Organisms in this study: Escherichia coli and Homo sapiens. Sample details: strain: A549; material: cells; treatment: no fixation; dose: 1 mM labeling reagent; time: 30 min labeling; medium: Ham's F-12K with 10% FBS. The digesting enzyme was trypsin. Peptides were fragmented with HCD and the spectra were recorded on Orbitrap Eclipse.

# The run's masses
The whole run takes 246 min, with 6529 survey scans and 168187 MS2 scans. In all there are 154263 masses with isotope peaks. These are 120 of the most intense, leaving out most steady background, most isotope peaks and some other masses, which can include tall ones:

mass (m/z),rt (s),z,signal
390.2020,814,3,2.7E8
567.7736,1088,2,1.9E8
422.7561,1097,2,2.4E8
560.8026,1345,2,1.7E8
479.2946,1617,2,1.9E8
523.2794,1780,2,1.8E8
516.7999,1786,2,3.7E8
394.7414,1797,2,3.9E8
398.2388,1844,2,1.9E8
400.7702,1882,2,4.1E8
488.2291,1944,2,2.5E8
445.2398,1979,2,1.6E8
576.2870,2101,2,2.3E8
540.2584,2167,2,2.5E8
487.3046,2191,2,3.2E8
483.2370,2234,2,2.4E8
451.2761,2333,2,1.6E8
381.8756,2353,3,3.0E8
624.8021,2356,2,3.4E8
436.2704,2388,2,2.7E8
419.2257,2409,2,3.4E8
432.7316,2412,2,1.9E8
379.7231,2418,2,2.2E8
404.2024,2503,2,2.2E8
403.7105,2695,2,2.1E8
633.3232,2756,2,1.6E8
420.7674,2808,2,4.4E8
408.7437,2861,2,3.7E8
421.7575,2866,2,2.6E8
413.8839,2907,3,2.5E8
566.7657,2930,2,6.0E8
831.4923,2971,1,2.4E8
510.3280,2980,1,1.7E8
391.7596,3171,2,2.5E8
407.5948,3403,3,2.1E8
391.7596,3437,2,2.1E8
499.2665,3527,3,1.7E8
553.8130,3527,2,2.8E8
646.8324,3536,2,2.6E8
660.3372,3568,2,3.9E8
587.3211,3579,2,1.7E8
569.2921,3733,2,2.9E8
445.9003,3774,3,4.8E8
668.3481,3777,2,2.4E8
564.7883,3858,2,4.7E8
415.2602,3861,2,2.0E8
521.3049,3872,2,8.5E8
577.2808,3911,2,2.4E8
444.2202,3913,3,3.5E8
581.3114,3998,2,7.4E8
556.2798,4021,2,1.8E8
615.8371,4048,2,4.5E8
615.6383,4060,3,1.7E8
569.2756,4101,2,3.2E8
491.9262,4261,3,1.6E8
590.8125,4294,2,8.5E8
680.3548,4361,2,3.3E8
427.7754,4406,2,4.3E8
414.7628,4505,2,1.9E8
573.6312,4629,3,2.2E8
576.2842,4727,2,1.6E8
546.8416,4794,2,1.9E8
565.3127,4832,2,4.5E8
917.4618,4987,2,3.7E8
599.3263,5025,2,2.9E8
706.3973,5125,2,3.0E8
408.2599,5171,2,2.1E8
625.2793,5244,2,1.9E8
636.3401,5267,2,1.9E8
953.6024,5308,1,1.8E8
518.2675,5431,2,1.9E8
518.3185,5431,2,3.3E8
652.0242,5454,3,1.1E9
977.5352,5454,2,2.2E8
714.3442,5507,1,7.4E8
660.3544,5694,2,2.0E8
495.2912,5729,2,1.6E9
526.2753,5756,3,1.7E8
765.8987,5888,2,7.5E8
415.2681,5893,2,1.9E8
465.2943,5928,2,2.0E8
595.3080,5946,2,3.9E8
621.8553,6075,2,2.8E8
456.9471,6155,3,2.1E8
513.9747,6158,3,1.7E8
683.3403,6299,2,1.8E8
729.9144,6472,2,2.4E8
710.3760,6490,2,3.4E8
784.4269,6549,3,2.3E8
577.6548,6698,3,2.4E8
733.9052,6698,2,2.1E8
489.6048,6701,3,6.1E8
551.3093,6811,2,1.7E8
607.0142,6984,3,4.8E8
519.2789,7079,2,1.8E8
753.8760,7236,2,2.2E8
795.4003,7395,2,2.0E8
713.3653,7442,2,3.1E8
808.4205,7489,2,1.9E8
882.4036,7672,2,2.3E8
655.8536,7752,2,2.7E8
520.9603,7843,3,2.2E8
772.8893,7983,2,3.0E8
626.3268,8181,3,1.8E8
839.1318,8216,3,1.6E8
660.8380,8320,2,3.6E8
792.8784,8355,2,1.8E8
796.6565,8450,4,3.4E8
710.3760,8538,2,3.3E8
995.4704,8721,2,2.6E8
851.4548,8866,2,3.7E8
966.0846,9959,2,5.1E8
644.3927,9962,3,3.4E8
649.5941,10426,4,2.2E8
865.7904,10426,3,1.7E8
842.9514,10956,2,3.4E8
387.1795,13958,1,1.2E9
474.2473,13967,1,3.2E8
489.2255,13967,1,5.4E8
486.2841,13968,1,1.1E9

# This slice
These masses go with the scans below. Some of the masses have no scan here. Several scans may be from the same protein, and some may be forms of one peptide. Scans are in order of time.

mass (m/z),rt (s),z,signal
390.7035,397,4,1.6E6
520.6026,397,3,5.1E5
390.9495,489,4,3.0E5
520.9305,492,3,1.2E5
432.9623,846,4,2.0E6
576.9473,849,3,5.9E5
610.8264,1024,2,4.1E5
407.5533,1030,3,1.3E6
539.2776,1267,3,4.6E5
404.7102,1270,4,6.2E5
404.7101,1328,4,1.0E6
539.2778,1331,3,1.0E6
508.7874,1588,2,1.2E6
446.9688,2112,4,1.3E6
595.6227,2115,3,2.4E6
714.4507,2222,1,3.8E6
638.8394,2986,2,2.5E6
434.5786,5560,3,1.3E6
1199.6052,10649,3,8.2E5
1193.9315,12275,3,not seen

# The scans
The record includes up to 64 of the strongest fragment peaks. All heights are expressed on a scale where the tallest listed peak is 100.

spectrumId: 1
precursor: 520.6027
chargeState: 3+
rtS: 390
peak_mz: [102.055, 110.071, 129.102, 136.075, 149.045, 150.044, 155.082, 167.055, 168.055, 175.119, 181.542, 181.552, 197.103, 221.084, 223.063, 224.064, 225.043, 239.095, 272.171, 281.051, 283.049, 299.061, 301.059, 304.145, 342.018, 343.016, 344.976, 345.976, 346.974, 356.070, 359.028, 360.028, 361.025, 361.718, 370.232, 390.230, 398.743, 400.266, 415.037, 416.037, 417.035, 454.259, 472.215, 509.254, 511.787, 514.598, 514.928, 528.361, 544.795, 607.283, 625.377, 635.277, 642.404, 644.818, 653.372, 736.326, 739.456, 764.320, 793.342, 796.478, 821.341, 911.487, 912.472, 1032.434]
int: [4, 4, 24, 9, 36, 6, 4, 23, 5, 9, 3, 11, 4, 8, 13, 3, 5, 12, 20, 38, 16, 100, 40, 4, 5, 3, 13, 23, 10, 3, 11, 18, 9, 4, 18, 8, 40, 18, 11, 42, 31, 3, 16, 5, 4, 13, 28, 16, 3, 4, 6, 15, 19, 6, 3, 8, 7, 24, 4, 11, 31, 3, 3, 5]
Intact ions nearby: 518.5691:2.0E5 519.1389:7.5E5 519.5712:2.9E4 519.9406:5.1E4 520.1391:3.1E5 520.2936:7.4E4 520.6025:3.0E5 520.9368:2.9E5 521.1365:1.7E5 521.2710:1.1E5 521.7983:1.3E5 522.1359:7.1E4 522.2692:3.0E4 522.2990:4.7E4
ID: GREEYEGPNKKPR [secure, 99%]
Fragment ions: 175.119 [y(1) +R], 272.171 [y(2) +P], 400.266 [y(3) +K], 528.361 [y(4) +K], 642.404 [y(5) +N], 739.456 [y(6) +P], 370.232 [y(6)^2], 796.478 [y(7) +G], 398.743 [y(7)^2], 544.795 [y(9)^2 +YE], 472.215 [b(4)], 635.277 [b(5) +Y], 764.320 [b(6) +E], 821.341 [b(7) +G], 1032.434 [b(9) +PN], 644.818 [b(11)^2 +KK], 625.377 [y(5)-17], 361.718 [y(6)-17^2], 390.230 [y(7)-17^2], 454.259 [y(8)-18^2], 197.103 [b(2)-17], 607.283 [a(5)], 736.326 [a(6)], 793.342 [a(7)], 514.598 [precursor-18^3], 514.928 [precursor-17^3], 102.055 [imm. E], 136.075 [imm. Y]

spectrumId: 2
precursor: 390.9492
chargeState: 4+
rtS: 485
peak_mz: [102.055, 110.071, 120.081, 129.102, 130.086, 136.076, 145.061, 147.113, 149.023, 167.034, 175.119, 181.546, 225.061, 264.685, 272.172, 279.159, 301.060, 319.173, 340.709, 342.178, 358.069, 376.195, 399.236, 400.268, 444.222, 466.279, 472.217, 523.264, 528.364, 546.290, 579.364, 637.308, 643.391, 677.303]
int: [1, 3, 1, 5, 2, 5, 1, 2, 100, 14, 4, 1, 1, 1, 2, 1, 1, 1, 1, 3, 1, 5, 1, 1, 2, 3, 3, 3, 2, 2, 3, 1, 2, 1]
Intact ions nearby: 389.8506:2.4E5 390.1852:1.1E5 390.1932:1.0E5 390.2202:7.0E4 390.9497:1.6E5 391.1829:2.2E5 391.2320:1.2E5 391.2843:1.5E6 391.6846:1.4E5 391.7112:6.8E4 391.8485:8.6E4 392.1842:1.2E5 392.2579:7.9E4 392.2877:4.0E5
Relative to scan 1, the neutral mass is about 0.98 Da heavier. Shared peaks include that scan's b(4), y(1), y(2), y(3) and y(4). Moved by the same mass, divided by the ion's charge: that scan's y(5) to 643.391, y(7)^2 to 399.236.
ID: GREEYEGPN[Deamidated]KKPR [probable, 90%]
Fragment ions: 175.119 [y(1) +R], 272.172 [y(2) +P], 400.268 [y(3) +K], 528.364 [y(4) +K], 264.685 [y(4)^2], 643.391 [y(5) +N[Deamidated]], 399.236 [y(7)^2 +GP], 472.217 [b(4)], 444.222 [a(4)], 102.055 [imm. E], 136.076 [imm. Y]

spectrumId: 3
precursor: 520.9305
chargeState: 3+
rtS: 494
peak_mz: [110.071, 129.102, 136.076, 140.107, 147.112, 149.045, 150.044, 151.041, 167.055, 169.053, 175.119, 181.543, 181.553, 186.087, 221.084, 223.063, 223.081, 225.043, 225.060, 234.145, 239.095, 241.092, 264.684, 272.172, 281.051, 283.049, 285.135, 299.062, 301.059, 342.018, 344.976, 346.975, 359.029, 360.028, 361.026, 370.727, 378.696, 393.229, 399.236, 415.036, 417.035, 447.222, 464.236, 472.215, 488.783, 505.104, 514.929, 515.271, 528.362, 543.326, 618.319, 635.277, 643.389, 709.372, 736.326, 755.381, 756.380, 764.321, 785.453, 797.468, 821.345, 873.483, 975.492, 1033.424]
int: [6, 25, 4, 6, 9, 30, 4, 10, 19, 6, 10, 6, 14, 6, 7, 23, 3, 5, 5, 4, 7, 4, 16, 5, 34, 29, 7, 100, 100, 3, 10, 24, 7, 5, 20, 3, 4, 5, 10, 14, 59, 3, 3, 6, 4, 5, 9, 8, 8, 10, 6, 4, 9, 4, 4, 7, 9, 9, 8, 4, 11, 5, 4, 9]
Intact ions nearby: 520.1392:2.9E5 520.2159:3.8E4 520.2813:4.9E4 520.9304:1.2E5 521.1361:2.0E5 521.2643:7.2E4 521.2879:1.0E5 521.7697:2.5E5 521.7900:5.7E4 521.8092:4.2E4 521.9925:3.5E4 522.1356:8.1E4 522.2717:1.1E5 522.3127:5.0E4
The same neutral mass as scan 2, in a different charge state and at about the same time. Recurring here: scan 2's b(4), y(1), y(2), y(4), y(4)^2, y(5) and y(7)^2.
ID: GREEYEGPN[Deamidated]KKPR [probable, 90%]
Fragment ions: 175.119 [y(1) +R], 272.172 [y(2) +P], 528.362 [y(4) +KK], 264.684 [y(4)^2], 643.389 [y(5) +N[Deamidated]], 370.727 [y(6)^2 +P], 797.468 [y(7) +G], 399.236 [y(7)^2], 472.215 [b(4)], 635.277 [b(5) +Y], 764.321 [b(6) +E], 821.345 [b(7) +G], 1033.424 [b(9) +PN[Deamidated]], 736.326 [a(6)], 514.929 [precursor-18^3], 136.076 [imm. Y]

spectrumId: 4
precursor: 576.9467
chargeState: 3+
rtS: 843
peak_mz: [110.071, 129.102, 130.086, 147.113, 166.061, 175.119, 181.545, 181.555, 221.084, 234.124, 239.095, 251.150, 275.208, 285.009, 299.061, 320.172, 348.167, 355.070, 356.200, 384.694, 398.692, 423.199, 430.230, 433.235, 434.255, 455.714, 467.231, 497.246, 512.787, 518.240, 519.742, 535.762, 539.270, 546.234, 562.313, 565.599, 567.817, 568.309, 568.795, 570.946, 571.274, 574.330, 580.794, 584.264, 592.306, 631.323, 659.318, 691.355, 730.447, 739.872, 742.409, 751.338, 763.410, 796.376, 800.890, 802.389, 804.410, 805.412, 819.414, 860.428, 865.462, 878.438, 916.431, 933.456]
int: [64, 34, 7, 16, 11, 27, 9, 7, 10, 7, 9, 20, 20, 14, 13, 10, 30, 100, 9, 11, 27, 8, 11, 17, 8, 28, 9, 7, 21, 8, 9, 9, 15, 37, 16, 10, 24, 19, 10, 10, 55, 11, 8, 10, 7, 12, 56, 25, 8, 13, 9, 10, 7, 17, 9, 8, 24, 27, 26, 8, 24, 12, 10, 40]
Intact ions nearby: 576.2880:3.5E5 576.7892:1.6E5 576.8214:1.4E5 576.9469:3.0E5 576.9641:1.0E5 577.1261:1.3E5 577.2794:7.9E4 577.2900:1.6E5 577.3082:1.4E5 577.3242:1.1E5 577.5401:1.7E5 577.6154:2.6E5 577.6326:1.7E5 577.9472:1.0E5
ID: RMEELHNQEMQKR [secure, 99%]
Fragment ions: 175.119 [y(1) +R], 562.313 [y(4) +MQK], 691.355 [y(5) +E], 819.414 [y(6) +Q], 933.456 [y(7) +N], 467.231 [y(7)^2], 535.762 [y(8)^2 +H], 592.306 [y(9)^2 +L], 546.234 [b(4)], 659.318 [b(5) +L], 796.376 [b(6) +H], 398.692 [b(6)^2], 455.714 [b(7)^2 +N], 519.742 [b(8)^2 +Q], 584.264 [b(9)^2 +E], 802.389 [y(6)-17], 916.431 [y(7)-17], 518.240 [a(4)], 631.323 [a(5)], 570.946 [precursor-18^3], 571.274 [precursor-17^3], 251.150 [internal LH], 110.071 [imm. H]

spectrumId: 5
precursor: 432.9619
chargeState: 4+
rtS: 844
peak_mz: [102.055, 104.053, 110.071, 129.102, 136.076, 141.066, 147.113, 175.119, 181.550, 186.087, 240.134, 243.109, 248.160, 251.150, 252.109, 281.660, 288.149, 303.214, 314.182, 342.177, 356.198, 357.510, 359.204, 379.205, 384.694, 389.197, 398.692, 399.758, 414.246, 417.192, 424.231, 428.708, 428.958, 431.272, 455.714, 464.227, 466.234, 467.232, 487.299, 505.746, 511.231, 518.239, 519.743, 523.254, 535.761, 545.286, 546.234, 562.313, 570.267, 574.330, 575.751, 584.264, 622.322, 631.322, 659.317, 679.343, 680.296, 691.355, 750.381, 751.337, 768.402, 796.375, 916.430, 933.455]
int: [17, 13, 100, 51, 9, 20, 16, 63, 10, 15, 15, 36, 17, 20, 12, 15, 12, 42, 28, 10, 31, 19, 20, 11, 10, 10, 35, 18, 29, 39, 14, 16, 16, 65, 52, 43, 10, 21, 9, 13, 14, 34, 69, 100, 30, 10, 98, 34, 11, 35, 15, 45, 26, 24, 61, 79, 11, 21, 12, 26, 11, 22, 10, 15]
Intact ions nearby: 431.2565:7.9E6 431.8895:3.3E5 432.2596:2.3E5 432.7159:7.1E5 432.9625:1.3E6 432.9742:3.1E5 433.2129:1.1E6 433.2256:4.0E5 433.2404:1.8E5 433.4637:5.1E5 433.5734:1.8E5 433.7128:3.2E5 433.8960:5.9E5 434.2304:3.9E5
Same neutral mass as scan 4, at another charge and at about the same time. Shared peaks include scan 4's b(8)^2, b(9)^2, y(1), y(4), y(5), y(7), y(7)^2 and y(8)^2.
ID: RMEELHNQEMQKR [secure, 99%]
Fragment ions: 175.119 [y(1) +R], 303.214 [y(2) +K], 431.272 [y(3) +Q], 562.313 [y(4) +M], 281.660 [y(4)^2], 691.355 [y(5) +E], 933.455 [y(7) +NQ], 467.232 [y(7)^2], 535.761 [y(8)^2 +H], 357.510 [y(8)^3], 288.149 [b(2) +RM], 417.192 [b(3) +E], 546.234 [b(4) +E], 659.317 [b(5) +L], 796.375 [b(6) +H], 398.692 [b(6)^2], 455.714 [b(7)^2 +N], 519.743 [b(8)^2 +Q], 584.264 [b(9)^2 +E], 414.246 [y(3)-17], 545.286 [y(4)-17], 916.430 [y(7)-17], 511.231 [b(8)-17^2], 575.751 [b(9)-17^2], 389.197 [a(3)], 518.239 [a(4)], 631.322 [a(5)], 428.708 [precursor-17^4], 251.150 [internal LH], 252.109 [internal HN], 102.055 [imm. E], 104.053 [imm. M], 110.071 [imm. H], 428.958 [precursor-17^4 isotope]
Probable co-eluting peptide: GGAGVGSMTK (2+), giving 147.113 [y(1)], 186.087 [b(3)], 243.109 [b(4)], 248.160 [y(2)], 342.177 [b(5)], 466.234 [y(4)], 523.254 [y(5)], 622.322 [y(6)], 679.343 [y(7)], 750.381 [y(8)]

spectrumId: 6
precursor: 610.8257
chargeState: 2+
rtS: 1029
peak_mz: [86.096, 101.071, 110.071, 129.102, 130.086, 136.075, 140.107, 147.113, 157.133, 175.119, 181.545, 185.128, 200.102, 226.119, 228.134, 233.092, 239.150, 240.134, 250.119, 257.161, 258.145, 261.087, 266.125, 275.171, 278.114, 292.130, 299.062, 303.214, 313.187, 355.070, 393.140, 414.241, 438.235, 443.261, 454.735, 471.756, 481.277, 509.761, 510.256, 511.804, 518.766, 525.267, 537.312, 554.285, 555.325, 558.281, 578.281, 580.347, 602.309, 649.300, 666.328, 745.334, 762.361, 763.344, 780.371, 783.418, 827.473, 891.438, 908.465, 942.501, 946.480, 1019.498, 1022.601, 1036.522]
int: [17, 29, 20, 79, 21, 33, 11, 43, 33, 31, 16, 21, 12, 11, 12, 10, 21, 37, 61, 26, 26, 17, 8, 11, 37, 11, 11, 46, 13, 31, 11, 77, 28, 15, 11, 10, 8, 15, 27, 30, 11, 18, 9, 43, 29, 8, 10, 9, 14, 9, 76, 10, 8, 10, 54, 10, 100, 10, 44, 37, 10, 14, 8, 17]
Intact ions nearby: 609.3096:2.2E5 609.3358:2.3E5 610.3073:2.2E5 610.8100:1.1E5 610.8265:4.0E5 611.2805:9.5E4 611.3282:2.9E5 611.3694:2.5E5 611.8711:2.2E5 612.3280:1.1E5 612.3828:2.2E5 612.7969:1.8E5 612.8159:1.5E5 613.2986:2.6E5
ID: LAQKNPMYQK [secure, 99%]
Fragment ions: 147.113 [y(1) +K], 275.171 [y(2) +Q], 438.235 [y(3) +Y], 666.328 [y(5) +PM], 780.371 [y(6) +N], 908.465 [y(7) +K], 454.735 [y(7)^2], 1036.522 [y(8) +Q], 518.766 [y(8)^2], 554.285 [y(9)^2 +A], 185.128 [b(2) +LA], 313.187 [b(3) +Q], 555.325 [b(5) +KN], 783.418 [b(7) +PM], 946.480 [b(8) +Y], 129.102 [y(1)-18], 130.086 [y(1)-17], 257.161 [y(2)-18], 258.145 [y(2)-17], 649.300 [y(5)-17], 763.344 [y(6)-17], 891.438 [y(7)-17], 1019.498 [y(8)-17], 510.256 [y(8)-17^2], 537.312 [b(5)-18], 157.133 [a(2)], 602.309 [precursor-17^2], 200.102 [internal AQ], 292.130 [internal YQ], 86.096 [imm. L/I], 101.071 [imm. Q], 136.075 [imm. Y]

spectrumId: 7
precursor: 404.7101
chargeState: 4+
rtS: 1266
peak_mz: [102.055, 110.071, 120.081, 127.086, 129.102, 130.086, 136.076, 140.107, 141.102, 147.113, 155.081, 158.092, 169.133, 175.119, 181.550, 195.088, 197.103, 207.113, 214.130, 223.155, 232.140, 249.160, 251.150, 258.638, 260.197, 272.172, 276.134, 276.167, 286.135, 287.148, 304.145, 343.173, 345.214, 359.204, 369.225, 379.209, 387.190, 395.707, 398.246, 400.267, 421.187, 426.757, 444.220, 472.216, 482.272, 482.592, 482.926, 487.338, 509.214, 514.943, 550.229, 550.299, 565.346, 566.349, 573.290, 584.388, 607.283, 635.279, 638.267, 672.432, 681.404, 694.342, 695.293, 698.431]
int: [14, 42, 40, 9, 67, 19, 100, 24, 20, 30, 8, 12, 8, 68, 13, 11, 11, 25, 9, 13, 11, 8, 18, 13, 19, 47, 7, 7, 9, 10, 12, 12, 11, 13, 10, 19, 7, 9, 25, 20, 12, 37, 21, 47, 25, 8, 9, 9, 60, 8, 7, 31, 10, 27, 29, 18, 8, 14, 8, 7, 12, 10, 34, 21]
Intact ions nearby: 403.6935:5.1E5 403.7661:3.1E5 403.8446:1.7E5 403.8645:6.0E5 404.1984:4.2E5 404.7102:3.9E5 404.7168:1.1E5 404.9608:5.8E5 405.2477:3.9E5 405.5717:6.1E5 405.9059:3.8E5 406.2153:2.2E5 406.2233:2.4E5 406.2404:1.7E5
Relative to scan 1, this peptide measures about 56.03 Da heavier. The peaks in common include that scan's b(4), b(5), y(1), y(2) and y(3). Moved by the same mass, divided by the ion's charge: scan 1's y(4) to 584.388, y(5) to 698.431, y(6)^2 to 398.246, y(7)^2 to 426.757.
ID: GREEYEGPNK[Propionyl]KPR [probable, 85%]; other [outside chance, 15%]
Fragment ions: 175.119 [y(1) +R], 272.172 [y(2) +P], 400.267 [y(3) +K], 584.388 [y(4) +K[Propionyl]], 698.431 [y(5) +N], 398.246 [y(6)^2 +P], 426.757 [y(7)^2 +G], 214.130 [b(2) +GR], 343.173 [b(3) +E], 472.216 [b(4) +E], 635.279 [b(5) +Y], 158.092 [y(1)-17], 681.404 [y(5)-17], 482.272 [y(8)-18^2], 197.103 [b(2)-17], 444.220 [a(4)], 607.283 [a(5)], 102.055 [imm. E], 136.076 [imm. Y]

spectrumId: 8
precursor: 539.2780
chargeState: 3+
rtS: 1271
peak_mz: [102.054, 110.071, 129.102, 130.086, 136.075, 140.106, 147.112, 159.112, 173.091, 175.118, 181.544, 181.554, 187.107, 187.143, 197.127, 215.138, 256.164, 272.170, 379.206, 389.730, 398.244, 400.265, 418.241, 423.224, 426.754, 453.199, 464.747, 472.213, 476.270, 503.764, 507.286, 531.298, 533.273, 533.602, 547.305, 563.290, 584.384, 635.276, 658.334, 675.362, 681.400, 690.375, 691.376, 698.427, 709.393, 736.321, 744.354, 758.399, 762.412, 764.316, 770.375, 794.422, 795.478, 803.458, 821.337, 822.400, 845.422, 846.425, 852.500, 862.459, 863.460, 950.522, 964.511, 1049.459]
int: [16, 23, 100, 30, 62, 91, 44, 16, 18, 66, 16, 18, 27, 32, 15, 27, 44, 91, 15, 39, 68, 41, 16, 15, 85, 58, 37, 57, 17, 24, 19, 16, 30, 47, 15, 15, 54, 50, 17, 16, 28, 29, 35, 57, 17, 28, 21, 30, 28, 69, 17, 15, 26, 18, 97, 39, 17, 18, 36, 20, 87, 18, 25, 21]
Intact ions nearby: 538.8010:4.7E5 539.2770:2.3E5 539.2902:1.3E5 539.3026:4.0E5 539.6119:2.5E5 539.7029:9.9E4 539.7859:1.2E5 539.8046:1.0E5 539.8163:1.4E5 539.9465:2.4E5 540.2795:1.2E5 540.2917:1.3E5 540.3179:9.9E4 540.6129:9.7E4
Same neutral mass as scan 7, in a different charge state and at about the same time. Shared peaks include scan 7's b(5), y(1), y(2), y(3), y(4), y(5), y(6)^2 and y(7)^2.
ID: GREEYEGPNK[Propionyl]KPR [probable, 85%]; GREEYEGPNKK[Propionyl]PR [outside chance, 5%]
Fragment ions for the leading candidate: 175.118 [y(1) +R], 272.170 [y(2) +P], 400.265 [y(3) +K], 584.384 [y(4) +K[Propionyl]], 698.427 [y(5) +N], 795.478 [y(6) +P], 398.244 [y(6)^2], 852.500 [y(7) +G], 426.754 [y(7)^2], 472.213 [b(4)], 635.276 [b(5) +Y], 764.316 [b(6) +E], 821.337 [b(7) +G], 681.400 [y(5)-17], 389.730 [y(6)-17^2], 418.241 [y(7)-17^2], 964.511 [y(8)-17], 736.321 [a(6)], 533.273 [precursor-18^3], 533.602 [precursor-17^3], 102.054 [imm. E], 136.075 [imm. Y]

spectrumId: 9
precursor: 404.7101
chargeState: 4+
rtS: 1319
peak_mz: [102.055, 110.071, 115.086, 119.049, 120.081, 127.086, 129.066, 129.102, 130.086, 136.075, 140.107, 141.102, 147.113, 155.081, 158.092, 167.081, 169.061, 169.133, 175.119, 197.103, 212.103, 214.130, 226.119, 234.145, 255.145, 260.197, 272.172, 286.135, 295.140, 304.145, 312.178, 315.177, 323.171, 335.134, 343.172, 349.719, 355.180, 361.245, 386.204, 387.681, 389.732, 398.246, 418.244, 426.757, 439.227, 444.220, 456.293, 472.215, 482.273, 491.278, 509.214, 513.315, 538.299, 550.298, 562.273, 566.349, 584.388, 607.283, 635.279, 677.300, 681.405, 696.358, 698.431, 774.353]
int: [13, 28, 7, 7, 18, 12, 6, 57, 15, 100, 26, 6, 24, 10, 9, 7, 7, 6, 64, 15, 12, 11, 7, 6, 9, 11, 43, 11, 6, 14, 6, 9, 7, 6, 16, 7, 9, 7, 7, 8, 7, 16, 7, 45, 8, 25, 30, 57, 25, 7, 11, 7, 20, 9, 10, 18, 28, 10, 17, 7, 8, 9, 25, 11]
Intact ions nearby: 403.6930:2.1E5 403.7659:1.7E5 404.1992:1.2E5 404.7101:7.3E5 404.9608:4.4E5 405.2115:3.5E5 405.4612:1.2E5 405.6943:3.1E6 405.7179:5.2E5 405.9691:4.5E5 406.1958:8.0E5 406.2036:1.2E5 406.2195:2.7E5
Same precursor as scan 7. A modification may sit on another residue here, which would move the fragments between the two sites. The peaks in common include scan 7's b(4), b(5), y(1), y(2), y(4), y(5), y(6)^2 and y(7)^2.
ID: GREEYEGPNKK[Propionyl]PR [probable, 85%]; other [outside chance, 15%]
Fragment ions: 175.119 [y(1) +R], 272.172 [y(2) +P], 456.293 [y(3) +K[Propionyl]], 584.388 [y(4) +K], 698.431 [y(5) +N], 349.719 [y(5)^2], 398.246 [y(6)^2 +P], 426.757 [y(7)^2 +G], 491.278 [y(8)^2 +E], 214.130 [b(2) +GR], 343.172 [b(3) +E], 472.215 [b(4) +E], 635.279 [b(5) +Y], 158.092 [y(1)-17], 255.145 [y(2)-17], 681.405 [y(5)-17], 389.732 [y(6)-17^2], 418.244 [y(7)-17^2], 482.273 [y(8)-18^2], 197.103 [b(2)-17], 315.177 [a(3)], 444.220 [a(4)], 607.283 [a(5)], 127.086 [internal GP-28], 155.081 [internal GP], 212.103 [internal PN], 102.055 [imm. E], 136.075 [imm. Y]

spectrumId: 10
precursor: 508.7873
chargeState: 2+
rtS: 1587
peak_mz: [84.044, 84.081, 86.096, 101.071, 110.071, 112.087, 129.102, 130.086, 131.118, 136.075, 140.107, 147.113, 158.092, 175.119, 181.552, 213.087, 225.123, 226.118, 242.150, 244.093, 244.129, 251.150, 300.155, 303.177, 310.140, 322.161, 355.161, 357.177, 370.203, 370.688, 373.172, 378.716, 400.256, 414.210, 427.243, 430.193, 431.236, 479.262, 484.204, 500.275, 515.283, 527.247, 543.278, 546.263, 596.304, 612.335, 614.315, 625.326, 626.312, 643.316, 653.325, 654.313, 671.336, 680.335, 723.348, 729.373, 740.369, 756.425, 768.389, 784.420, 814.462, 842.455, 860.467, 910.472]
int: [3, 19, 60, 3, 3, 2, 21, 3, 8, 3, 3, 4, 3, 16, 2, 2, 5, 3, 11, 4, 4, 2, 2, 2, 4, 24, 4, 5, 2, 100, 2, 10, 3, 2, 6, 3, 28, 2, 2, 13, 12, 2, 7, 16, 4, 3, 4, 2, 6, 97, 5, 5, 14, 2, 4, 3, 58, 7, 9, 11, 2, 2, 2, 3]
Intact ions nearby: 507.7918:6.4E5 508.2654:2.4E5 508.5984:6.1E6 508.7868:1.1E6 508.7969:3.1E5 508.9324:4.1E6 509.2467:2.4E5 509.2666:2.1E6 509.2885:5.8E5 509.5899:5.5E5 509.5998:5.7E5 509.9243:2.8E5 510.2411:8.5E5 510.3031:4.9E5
ID: not identified

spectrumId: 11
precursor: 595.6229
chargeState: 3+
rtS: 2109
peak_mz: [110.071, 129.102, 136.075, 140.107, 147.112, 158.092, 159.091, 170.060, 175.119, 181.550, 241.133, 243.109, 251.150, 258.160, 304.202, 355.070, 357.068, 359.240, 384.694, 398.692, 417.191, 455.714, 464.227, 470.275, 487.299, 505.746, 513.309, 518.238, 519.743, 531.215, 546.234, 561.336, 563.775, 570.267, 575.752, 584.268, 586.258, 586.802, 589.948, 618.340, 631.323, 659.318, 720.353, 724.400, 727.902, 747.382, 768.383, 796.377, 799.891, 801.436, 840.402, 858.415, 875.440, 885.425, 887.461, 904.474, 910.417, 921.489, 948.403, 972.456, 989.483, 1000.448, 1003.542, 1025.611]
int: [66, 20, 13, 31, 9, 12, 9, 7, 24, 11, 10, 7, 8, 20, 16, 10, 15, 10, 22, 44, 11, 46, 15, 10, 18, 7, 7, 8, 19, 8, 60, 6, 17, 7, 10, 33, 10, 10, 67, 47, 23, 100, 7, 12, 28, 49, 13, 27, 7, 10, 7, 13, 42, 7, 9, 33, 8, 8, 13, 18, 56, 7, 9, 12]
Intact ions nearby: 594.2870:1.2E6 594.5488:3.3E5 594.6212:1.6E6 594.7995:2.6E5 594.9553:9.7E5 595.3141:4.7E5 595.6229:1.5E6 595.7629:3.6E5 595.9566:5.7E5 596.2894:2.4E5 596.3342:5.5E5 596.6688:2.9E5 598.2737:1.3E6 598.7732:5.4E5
Against scan 5, this peptide measures about 56.03 Da heavier. Shared peaks include scan 5's b(4), b(5), b(6), b(6)^2, b(7)^2, b(8)^2, b(9)^2 and y(1). Moved by the same mass: scan 5's y(2) to 359.240, y(3) to 487.299, y(4) to 618.340, y(5) to 747.382, y(7) to 989.483.
ID: RMEELHNQEMQK[Propionyl]R [probable, 90%]
Fragment ions: 175.119 [y(1) +R], 359.240 [y(2) +K[Propionyl]], 487.299 [y(3) +Q], 618.340 [y(4) +M], 747.382 [y(5) +E], 875.440 [y(6) +Q], 989.483 [y(7) +N], 563.775 [y(8)^2 +H], 417.191 [b(3) +RME], 546.234 [b(4) +E], 659.318 [b(5) +L], 796.377 [b(6) +H], 398.692 [b(6)^2], 910.417 [b(7) +N], 455.714 [b(7)^2], 519.743 [b(8)^2 +Q], 584.268 [b(9)^2 +E], 158.092 [y(1)-17], 470.275 [y(3)-17], 858.415 [y(6)-17], 972.456 [y(7)-17], 575.752 [b(9)-17^2], 518.238 [a(4)], 631.323 [a(5)], 768.383 [a(6)], 589.948 [precursor-17^3], 243.109 [internal NQ], 251.150 [internal LH], 110.071 [imm. H]

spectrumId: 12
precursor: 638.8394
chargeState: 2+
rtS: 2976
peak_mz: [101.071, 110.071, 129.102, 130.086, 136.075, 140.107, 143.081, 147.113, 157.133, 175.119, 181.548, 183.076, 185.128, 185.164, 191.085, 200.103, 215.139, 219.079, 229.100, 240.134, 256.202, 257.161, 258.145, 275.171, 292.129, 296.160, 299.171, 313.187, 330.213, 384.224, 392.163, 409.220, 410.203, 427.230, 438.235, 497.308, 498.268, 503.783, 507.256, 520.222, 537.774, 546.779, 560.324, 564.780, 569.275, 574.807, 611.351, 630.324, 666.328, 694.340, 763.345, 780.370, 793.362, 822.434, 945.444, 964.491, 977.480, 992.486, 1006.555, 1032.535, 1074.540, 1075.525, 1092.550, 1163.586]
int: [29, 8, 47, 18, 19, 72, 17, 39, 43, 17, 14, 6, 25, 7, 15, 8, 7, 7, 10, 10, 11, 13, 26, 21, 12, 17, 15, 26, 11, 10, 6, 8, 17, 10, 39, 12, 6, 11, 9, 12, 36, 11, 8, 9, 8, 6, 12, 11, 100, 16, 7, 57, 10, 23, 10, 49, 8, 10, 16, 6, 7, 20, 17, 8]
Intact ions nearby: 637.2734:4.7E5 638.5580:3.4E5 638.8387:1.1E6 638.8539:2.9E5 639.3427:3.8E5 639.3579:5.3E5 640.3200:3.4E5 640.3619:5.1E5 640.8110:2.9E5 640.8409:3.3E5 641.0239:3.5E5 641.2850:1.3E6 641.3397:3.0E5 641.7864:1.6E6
Compared with scan 6, the neutral mass is about 56.03 Da heavier. Recurring here: scan 6's b(2), b(3), y(1), y(2), y(3), y(5) and y(6). Shifted by that mass, divided by the ion's charge: scan 6's b(5) to 611.351, y(7) to 964.491, y(8) to 1092.550, y(8)^2 to 546.779.
ID: LAQK[Propionyl]NPMYQK [probable, 90%]
Fragment ions: 147.113 [y(1) +K], 275.171 [y(2) +Q], 438.235 [y(3) +Y], 569.275 [y(4) +M], 666.328 [y(5) +P], 780.370 [y(6) +N], 964.491 [y(7) +K[Propionyl]], 1092.550 [y(8) +Q], 546.779 [y(8)^2], 1163.586 [y(9) +A], 185.128 [b(2) +LA], 313.187 [b(3) +Q], 497.308 [b(4) +K[Propionyl]], 611.351 [b(5) +N], 129.102 [y(1)-18], 130.086 [y(1)-17], 257.161 [y(2)-18], 258.145 [y(2)-17], 763.345 [y(6)-17], 1075.525 [y(8)-17], 296.160 [b(3)-17], 157.133 [a(2)], 630.324 [precursor-17^2], 200.103 [internal AQ], 229.100 [internal PM], 292.129 [internal YQ], 299.171 [internal K[Propionyl]N], 384.224 [internal AQK[Propionyl]], 392.163 [internal PMY], 427.230 [internal QK[Propionyl]N], 498.268 [internal AQK[Propionyl]N], 520.222 [internal PMYQ], 101.071 [imm. Q], 136.075 [imm. Y]

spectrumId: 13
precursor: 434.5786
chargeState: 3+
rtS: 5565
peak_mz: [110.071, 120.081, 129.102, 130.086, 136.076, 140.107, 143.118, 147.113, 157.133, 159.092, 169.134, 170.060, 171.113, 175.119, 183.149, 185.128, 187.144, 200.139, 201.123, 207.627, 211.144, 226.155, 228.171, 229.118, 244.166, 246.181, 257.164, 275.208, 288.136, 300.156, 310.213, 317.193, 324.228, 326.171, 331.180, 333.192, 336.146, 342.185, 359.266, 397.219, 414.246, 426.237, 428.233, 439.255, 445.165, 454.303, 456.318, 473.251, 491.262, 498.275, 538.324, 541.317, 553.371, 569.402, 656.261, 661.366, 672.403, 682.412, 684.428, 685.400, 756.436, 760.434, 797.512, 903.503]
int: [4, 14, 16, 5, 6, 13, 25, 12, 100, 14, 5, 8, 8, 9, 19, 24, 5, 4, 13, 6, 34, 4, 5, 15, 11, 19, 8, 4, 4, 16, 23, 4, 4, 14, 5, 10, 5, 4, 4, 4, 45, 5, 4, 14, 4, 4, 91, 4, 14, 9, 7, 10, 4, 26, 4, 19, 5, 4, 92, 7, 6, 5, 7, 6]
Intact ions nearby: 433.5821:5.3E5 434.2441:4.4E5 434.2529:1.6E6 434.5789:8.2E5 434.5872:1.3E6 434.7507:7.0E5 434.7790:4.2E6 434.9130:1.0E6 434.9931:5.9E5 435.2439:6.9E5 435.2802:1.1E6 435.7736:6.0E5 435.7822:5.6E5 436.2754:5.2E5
ID: GIVEFASK[Propionyl]PAAR [uncertain, 40%]; other [uncertain, 60%]
Fragment ions: 175.119 [y(1) +R], 317.193 [y(3) +AA], 414.246 [y(4) +P], 207.627 [y(4)^2], 685.400 [y(6) +SK[Propionyl]], 756.436 [y(7) +A], 903.503 [y(8) +F], 171.113 [b(2) +GI], 397.219 [y(4)-17], 143.118 [a(2)], 120.081 [imm. F]

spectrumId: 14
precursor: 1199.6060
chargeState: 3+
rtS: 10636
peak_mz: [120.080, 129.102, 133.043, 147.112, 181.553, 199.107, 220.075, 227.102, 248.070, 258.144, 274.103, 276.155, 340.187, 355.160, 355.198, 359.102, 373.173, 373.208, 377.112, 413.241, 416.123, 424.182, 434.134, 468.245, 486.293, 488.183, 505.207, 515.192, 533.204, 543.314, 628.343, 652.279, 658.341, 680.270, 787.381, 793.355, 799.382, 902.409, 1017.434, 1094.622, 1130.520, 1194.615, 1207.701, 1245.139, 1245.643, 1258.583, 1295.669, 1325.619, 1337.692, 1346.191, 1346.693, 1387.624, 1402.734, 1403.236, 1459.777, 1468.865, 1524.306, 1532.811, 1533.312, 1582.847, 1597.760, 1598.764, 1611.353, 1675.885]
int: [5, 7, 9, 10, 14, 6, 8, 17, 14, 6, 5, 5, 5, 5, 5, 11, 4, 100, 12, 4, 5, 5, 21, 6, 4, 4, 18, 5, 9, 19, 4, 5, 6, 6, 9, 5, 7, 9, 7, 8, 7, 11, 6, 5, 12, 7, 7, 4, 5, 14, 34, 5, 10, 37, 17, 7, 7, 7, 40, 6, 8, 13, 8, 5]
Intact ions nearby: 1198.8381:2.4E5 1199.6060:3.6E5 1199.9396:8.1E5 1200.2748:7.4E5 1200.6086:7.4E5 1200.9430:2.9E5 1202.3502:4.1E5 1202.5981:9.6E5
ID: C[Carbamidomethyl]SEGVFLLTTTPRPVIVEPLEQLDDEDGLPEK [secure, 99%]
Fragment ions: 147.112 [y(1) +K], 276.155 [y(2) +E], 373.208 [y(3) +P], 486.293 [y(4) +L], 543.314 [y(5) +G], 658.341 [y(6) +D], 787.381 [y(7) +E], 902.409 [y(8) +D], 1017.434 [y(9) +D], 1130.520 [y(10) +L], 1258.583 [y(11) +Q], 1387.624 [y(12) +E], 1597.760 [y(14) +PL], 799.382 [y(14)^2], 1194.615 [y(21)^2], 1245.139 [y(22)^2 +T], 1295.669 [y(23)^2 +T], 1346.191 [y(24)^2 +T], 1402.734 [y(25)^2 +L], 1532.811 [y(27)^2 +FL], 248.070 [b(2) +C[Carbamidomethyl]S], 377.112 [b(3) +E], 434.134 [b(4) +G], 533.204 [b(5) +V], 680.270 [b(6) +F], 793.355 [b(7) +L], 129.102 [y(1)-18], 258.144 [y(2)-18], 355.198 [y(3)-18], 1524.306 [y(27)-17^2], 359.102 [b(3)-18], 416.123 [b(4)-18], 515.192 [b(5)-18], 133.043 [a(1)], 220.075 [a(2)], 505.207 [a(5)], 652.279 [a(6)], 199.107 [internal TP], 227.102 [internal EP], 274.103 [internal SEG], 340.187 [internal EPL], 373.173 [internal SEGV], 468.245 [internal PLEQ], 120.080 [imm. F], 1245.643 [y(22)^2 isotope], 1346.693 [y(24)^2 isotope], 1598.764 [y(14) isotope]

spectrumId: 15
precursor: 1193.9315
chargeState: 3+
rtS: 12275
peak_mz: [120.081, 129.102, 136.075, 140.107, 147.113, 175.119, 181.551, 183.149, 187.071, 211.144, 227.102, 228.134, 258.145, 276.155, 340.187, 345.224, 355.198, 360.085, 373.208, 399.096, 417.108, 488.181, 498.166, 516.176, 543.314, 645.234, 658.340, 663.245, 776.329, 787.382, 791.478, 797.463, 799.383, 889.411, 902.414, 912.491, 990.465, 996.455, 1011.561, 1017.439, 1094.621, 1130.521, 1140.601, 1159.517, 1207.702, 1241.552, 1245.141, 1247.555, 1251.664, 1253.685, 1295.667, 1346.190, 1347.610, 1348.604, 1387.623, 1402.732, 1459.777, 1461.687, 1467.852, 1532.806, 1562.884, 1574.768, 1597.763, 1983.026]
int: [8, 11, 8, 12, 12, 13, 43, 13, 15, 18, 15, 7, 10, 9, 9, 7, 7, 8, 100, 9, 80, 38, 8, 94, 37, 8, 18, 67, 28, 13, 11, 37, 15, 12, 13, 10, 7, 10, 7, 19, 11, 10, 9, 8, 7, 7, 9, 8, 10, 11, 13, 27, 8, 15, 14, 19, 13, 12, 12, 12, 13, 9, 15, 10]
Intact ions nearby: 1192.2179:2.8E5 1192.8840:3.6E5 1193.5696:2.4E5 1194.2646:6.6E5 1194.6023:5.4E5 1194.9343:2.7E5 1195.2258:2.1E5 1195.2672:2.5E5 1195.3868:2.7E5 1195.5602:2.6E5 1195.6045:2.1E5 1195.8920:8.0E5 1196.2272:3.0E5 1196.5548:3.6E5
Relative to scan 14, the neutral mass is about 17.02 Da lighter. The peaks in common include that scan's y(12), y(14), y(14)^2, y(22)^2, y(23)^2, y(24)^2, y(25)^2 and y(27)^2. Moved by the same mass: scan 14's b(3) to 360.085, b(4) to 417.108, b(5) to 516.176, b(6) to 663.245, b(7) to 776.329.
ID: C[Pyro-carbamidomethyl]SEGVFLLTTTPRPVIVEPLEQLDDEDGLPEK [favoured, 70%]; other [outside chance, 30%]
Fragment ions: 147.113 [y(1) +K], 276.155 [y(2) +E], 373.208 [y(3) +P], 543.314 [y(5) +GL], 658.340 [y(6) +D], 787.382 [y(7) +E], 902.414 [y(8) +D], 1017.439 [y(9) +D], 1130.521 [y(10) +L], 1387.623 [y(12) +EQ], 1597.763 [y(14) +PL], 799.383 [y(14)^2], 1245.141 [y(22)^2], 1295.667 [y(23)^2 +T], 1346.190 [y(24)^2 +T], 1402.732 [y(25)^2 +L], 1532.806 [y(27)^2 +FL], 360.085 [b(3) +C[Pyro-carbamidomethyl]SE], 417.108 [b(4) +G], 516.176 [b(5) +V], 663.245 [b(6) +F], 776.329 [b(7) +L], 889.411 [b(8) +L], 990.465 [b(9) +T], 1983.026 [b(18)], 129.102 [y(1)-18], 258.145 [y(2)-18], 355.198 [y(3)-18], 1241.552 [y(11)-17], 399.096 [b(4)-18], 498.166 [b(5)-18], 645.234 [b(6)-18], 488.181 [a(5)], 183.149 [internal PL-28], 187.071 [internal EG], 211.144 [internal PL], 227.102 [internal EP], 340.187 [internal EPL], 120.081 [imm. F]

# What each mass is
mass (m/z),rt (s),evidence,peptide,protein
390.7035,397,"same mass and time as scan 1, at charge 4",GREEYEGPNKKPR,SFPQ
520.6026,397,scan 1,GREEYEGPNKKPR,SFPQ
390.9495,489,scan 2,GREEYEGPN[Deamidated]KKPR,SFPQ
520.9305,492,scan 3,GREEYEGPN[Deamidated]KKPR,SFPQ
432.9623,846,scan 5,RMEELHNQEMQKR,SFPQ
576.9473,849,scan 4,RMEELHNQEMQKR,SFPQ
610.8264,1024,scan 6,LAQKNPMYQK,SFPQ
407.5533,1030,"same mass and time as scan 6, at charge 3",LAQKNPMYQK,SFPQ
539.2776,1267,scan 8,GREEYEGPNK[Propionyl]KPR (site uncertain),SFPQ
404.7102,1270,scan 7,GREEYEGPNK[Propionyl]KPR,SFPQ
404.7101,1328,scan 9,GREEYEGPNKK[Propionyl]PR,SFPQ
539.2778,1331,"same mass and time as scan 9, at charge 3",GREEYEGPNKK[Propionyl]PR,SFPQ
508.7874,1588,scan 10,no label,-
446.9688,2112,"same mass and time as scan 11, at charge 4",RMEELHNQEMQK[Propionyl]R,SFPQ
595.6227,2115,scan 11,RMEELHNQEMQK[Propionyl]R,SFPQ
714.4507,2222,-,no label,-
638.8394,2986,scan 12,LAQK[Propionyl]NPMYQK,SFPQ
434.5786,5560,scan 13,GIVEFASK[Propionyl]PAAR (only a guess),"SFPQ, if the peptide is right"
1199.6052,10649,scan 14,C[Carbamidomethyl]SEGVFLLTTTPRPVIVEPLEQLDDEDGLPEK,SFPQ
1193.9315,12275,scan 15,C[Pyro-carbamidomethyl]SEGVFLLTTTPRPVIVEPLEQLDDEDGLPEK (uncertain),"SFPQ, if the peptide is right"

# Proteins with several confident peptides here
- Scans 1, 2, 3, 4, 5, 6, 7, 8, 9, 11, 12 and 14: 4 peptides of Splicing factor, proline- and glutamine-rich (SFPQ, P23246). These scans cover residues 431-472, 548-560 and 694-706 of its 707 residues. Scans 13 and 15 may belong here too.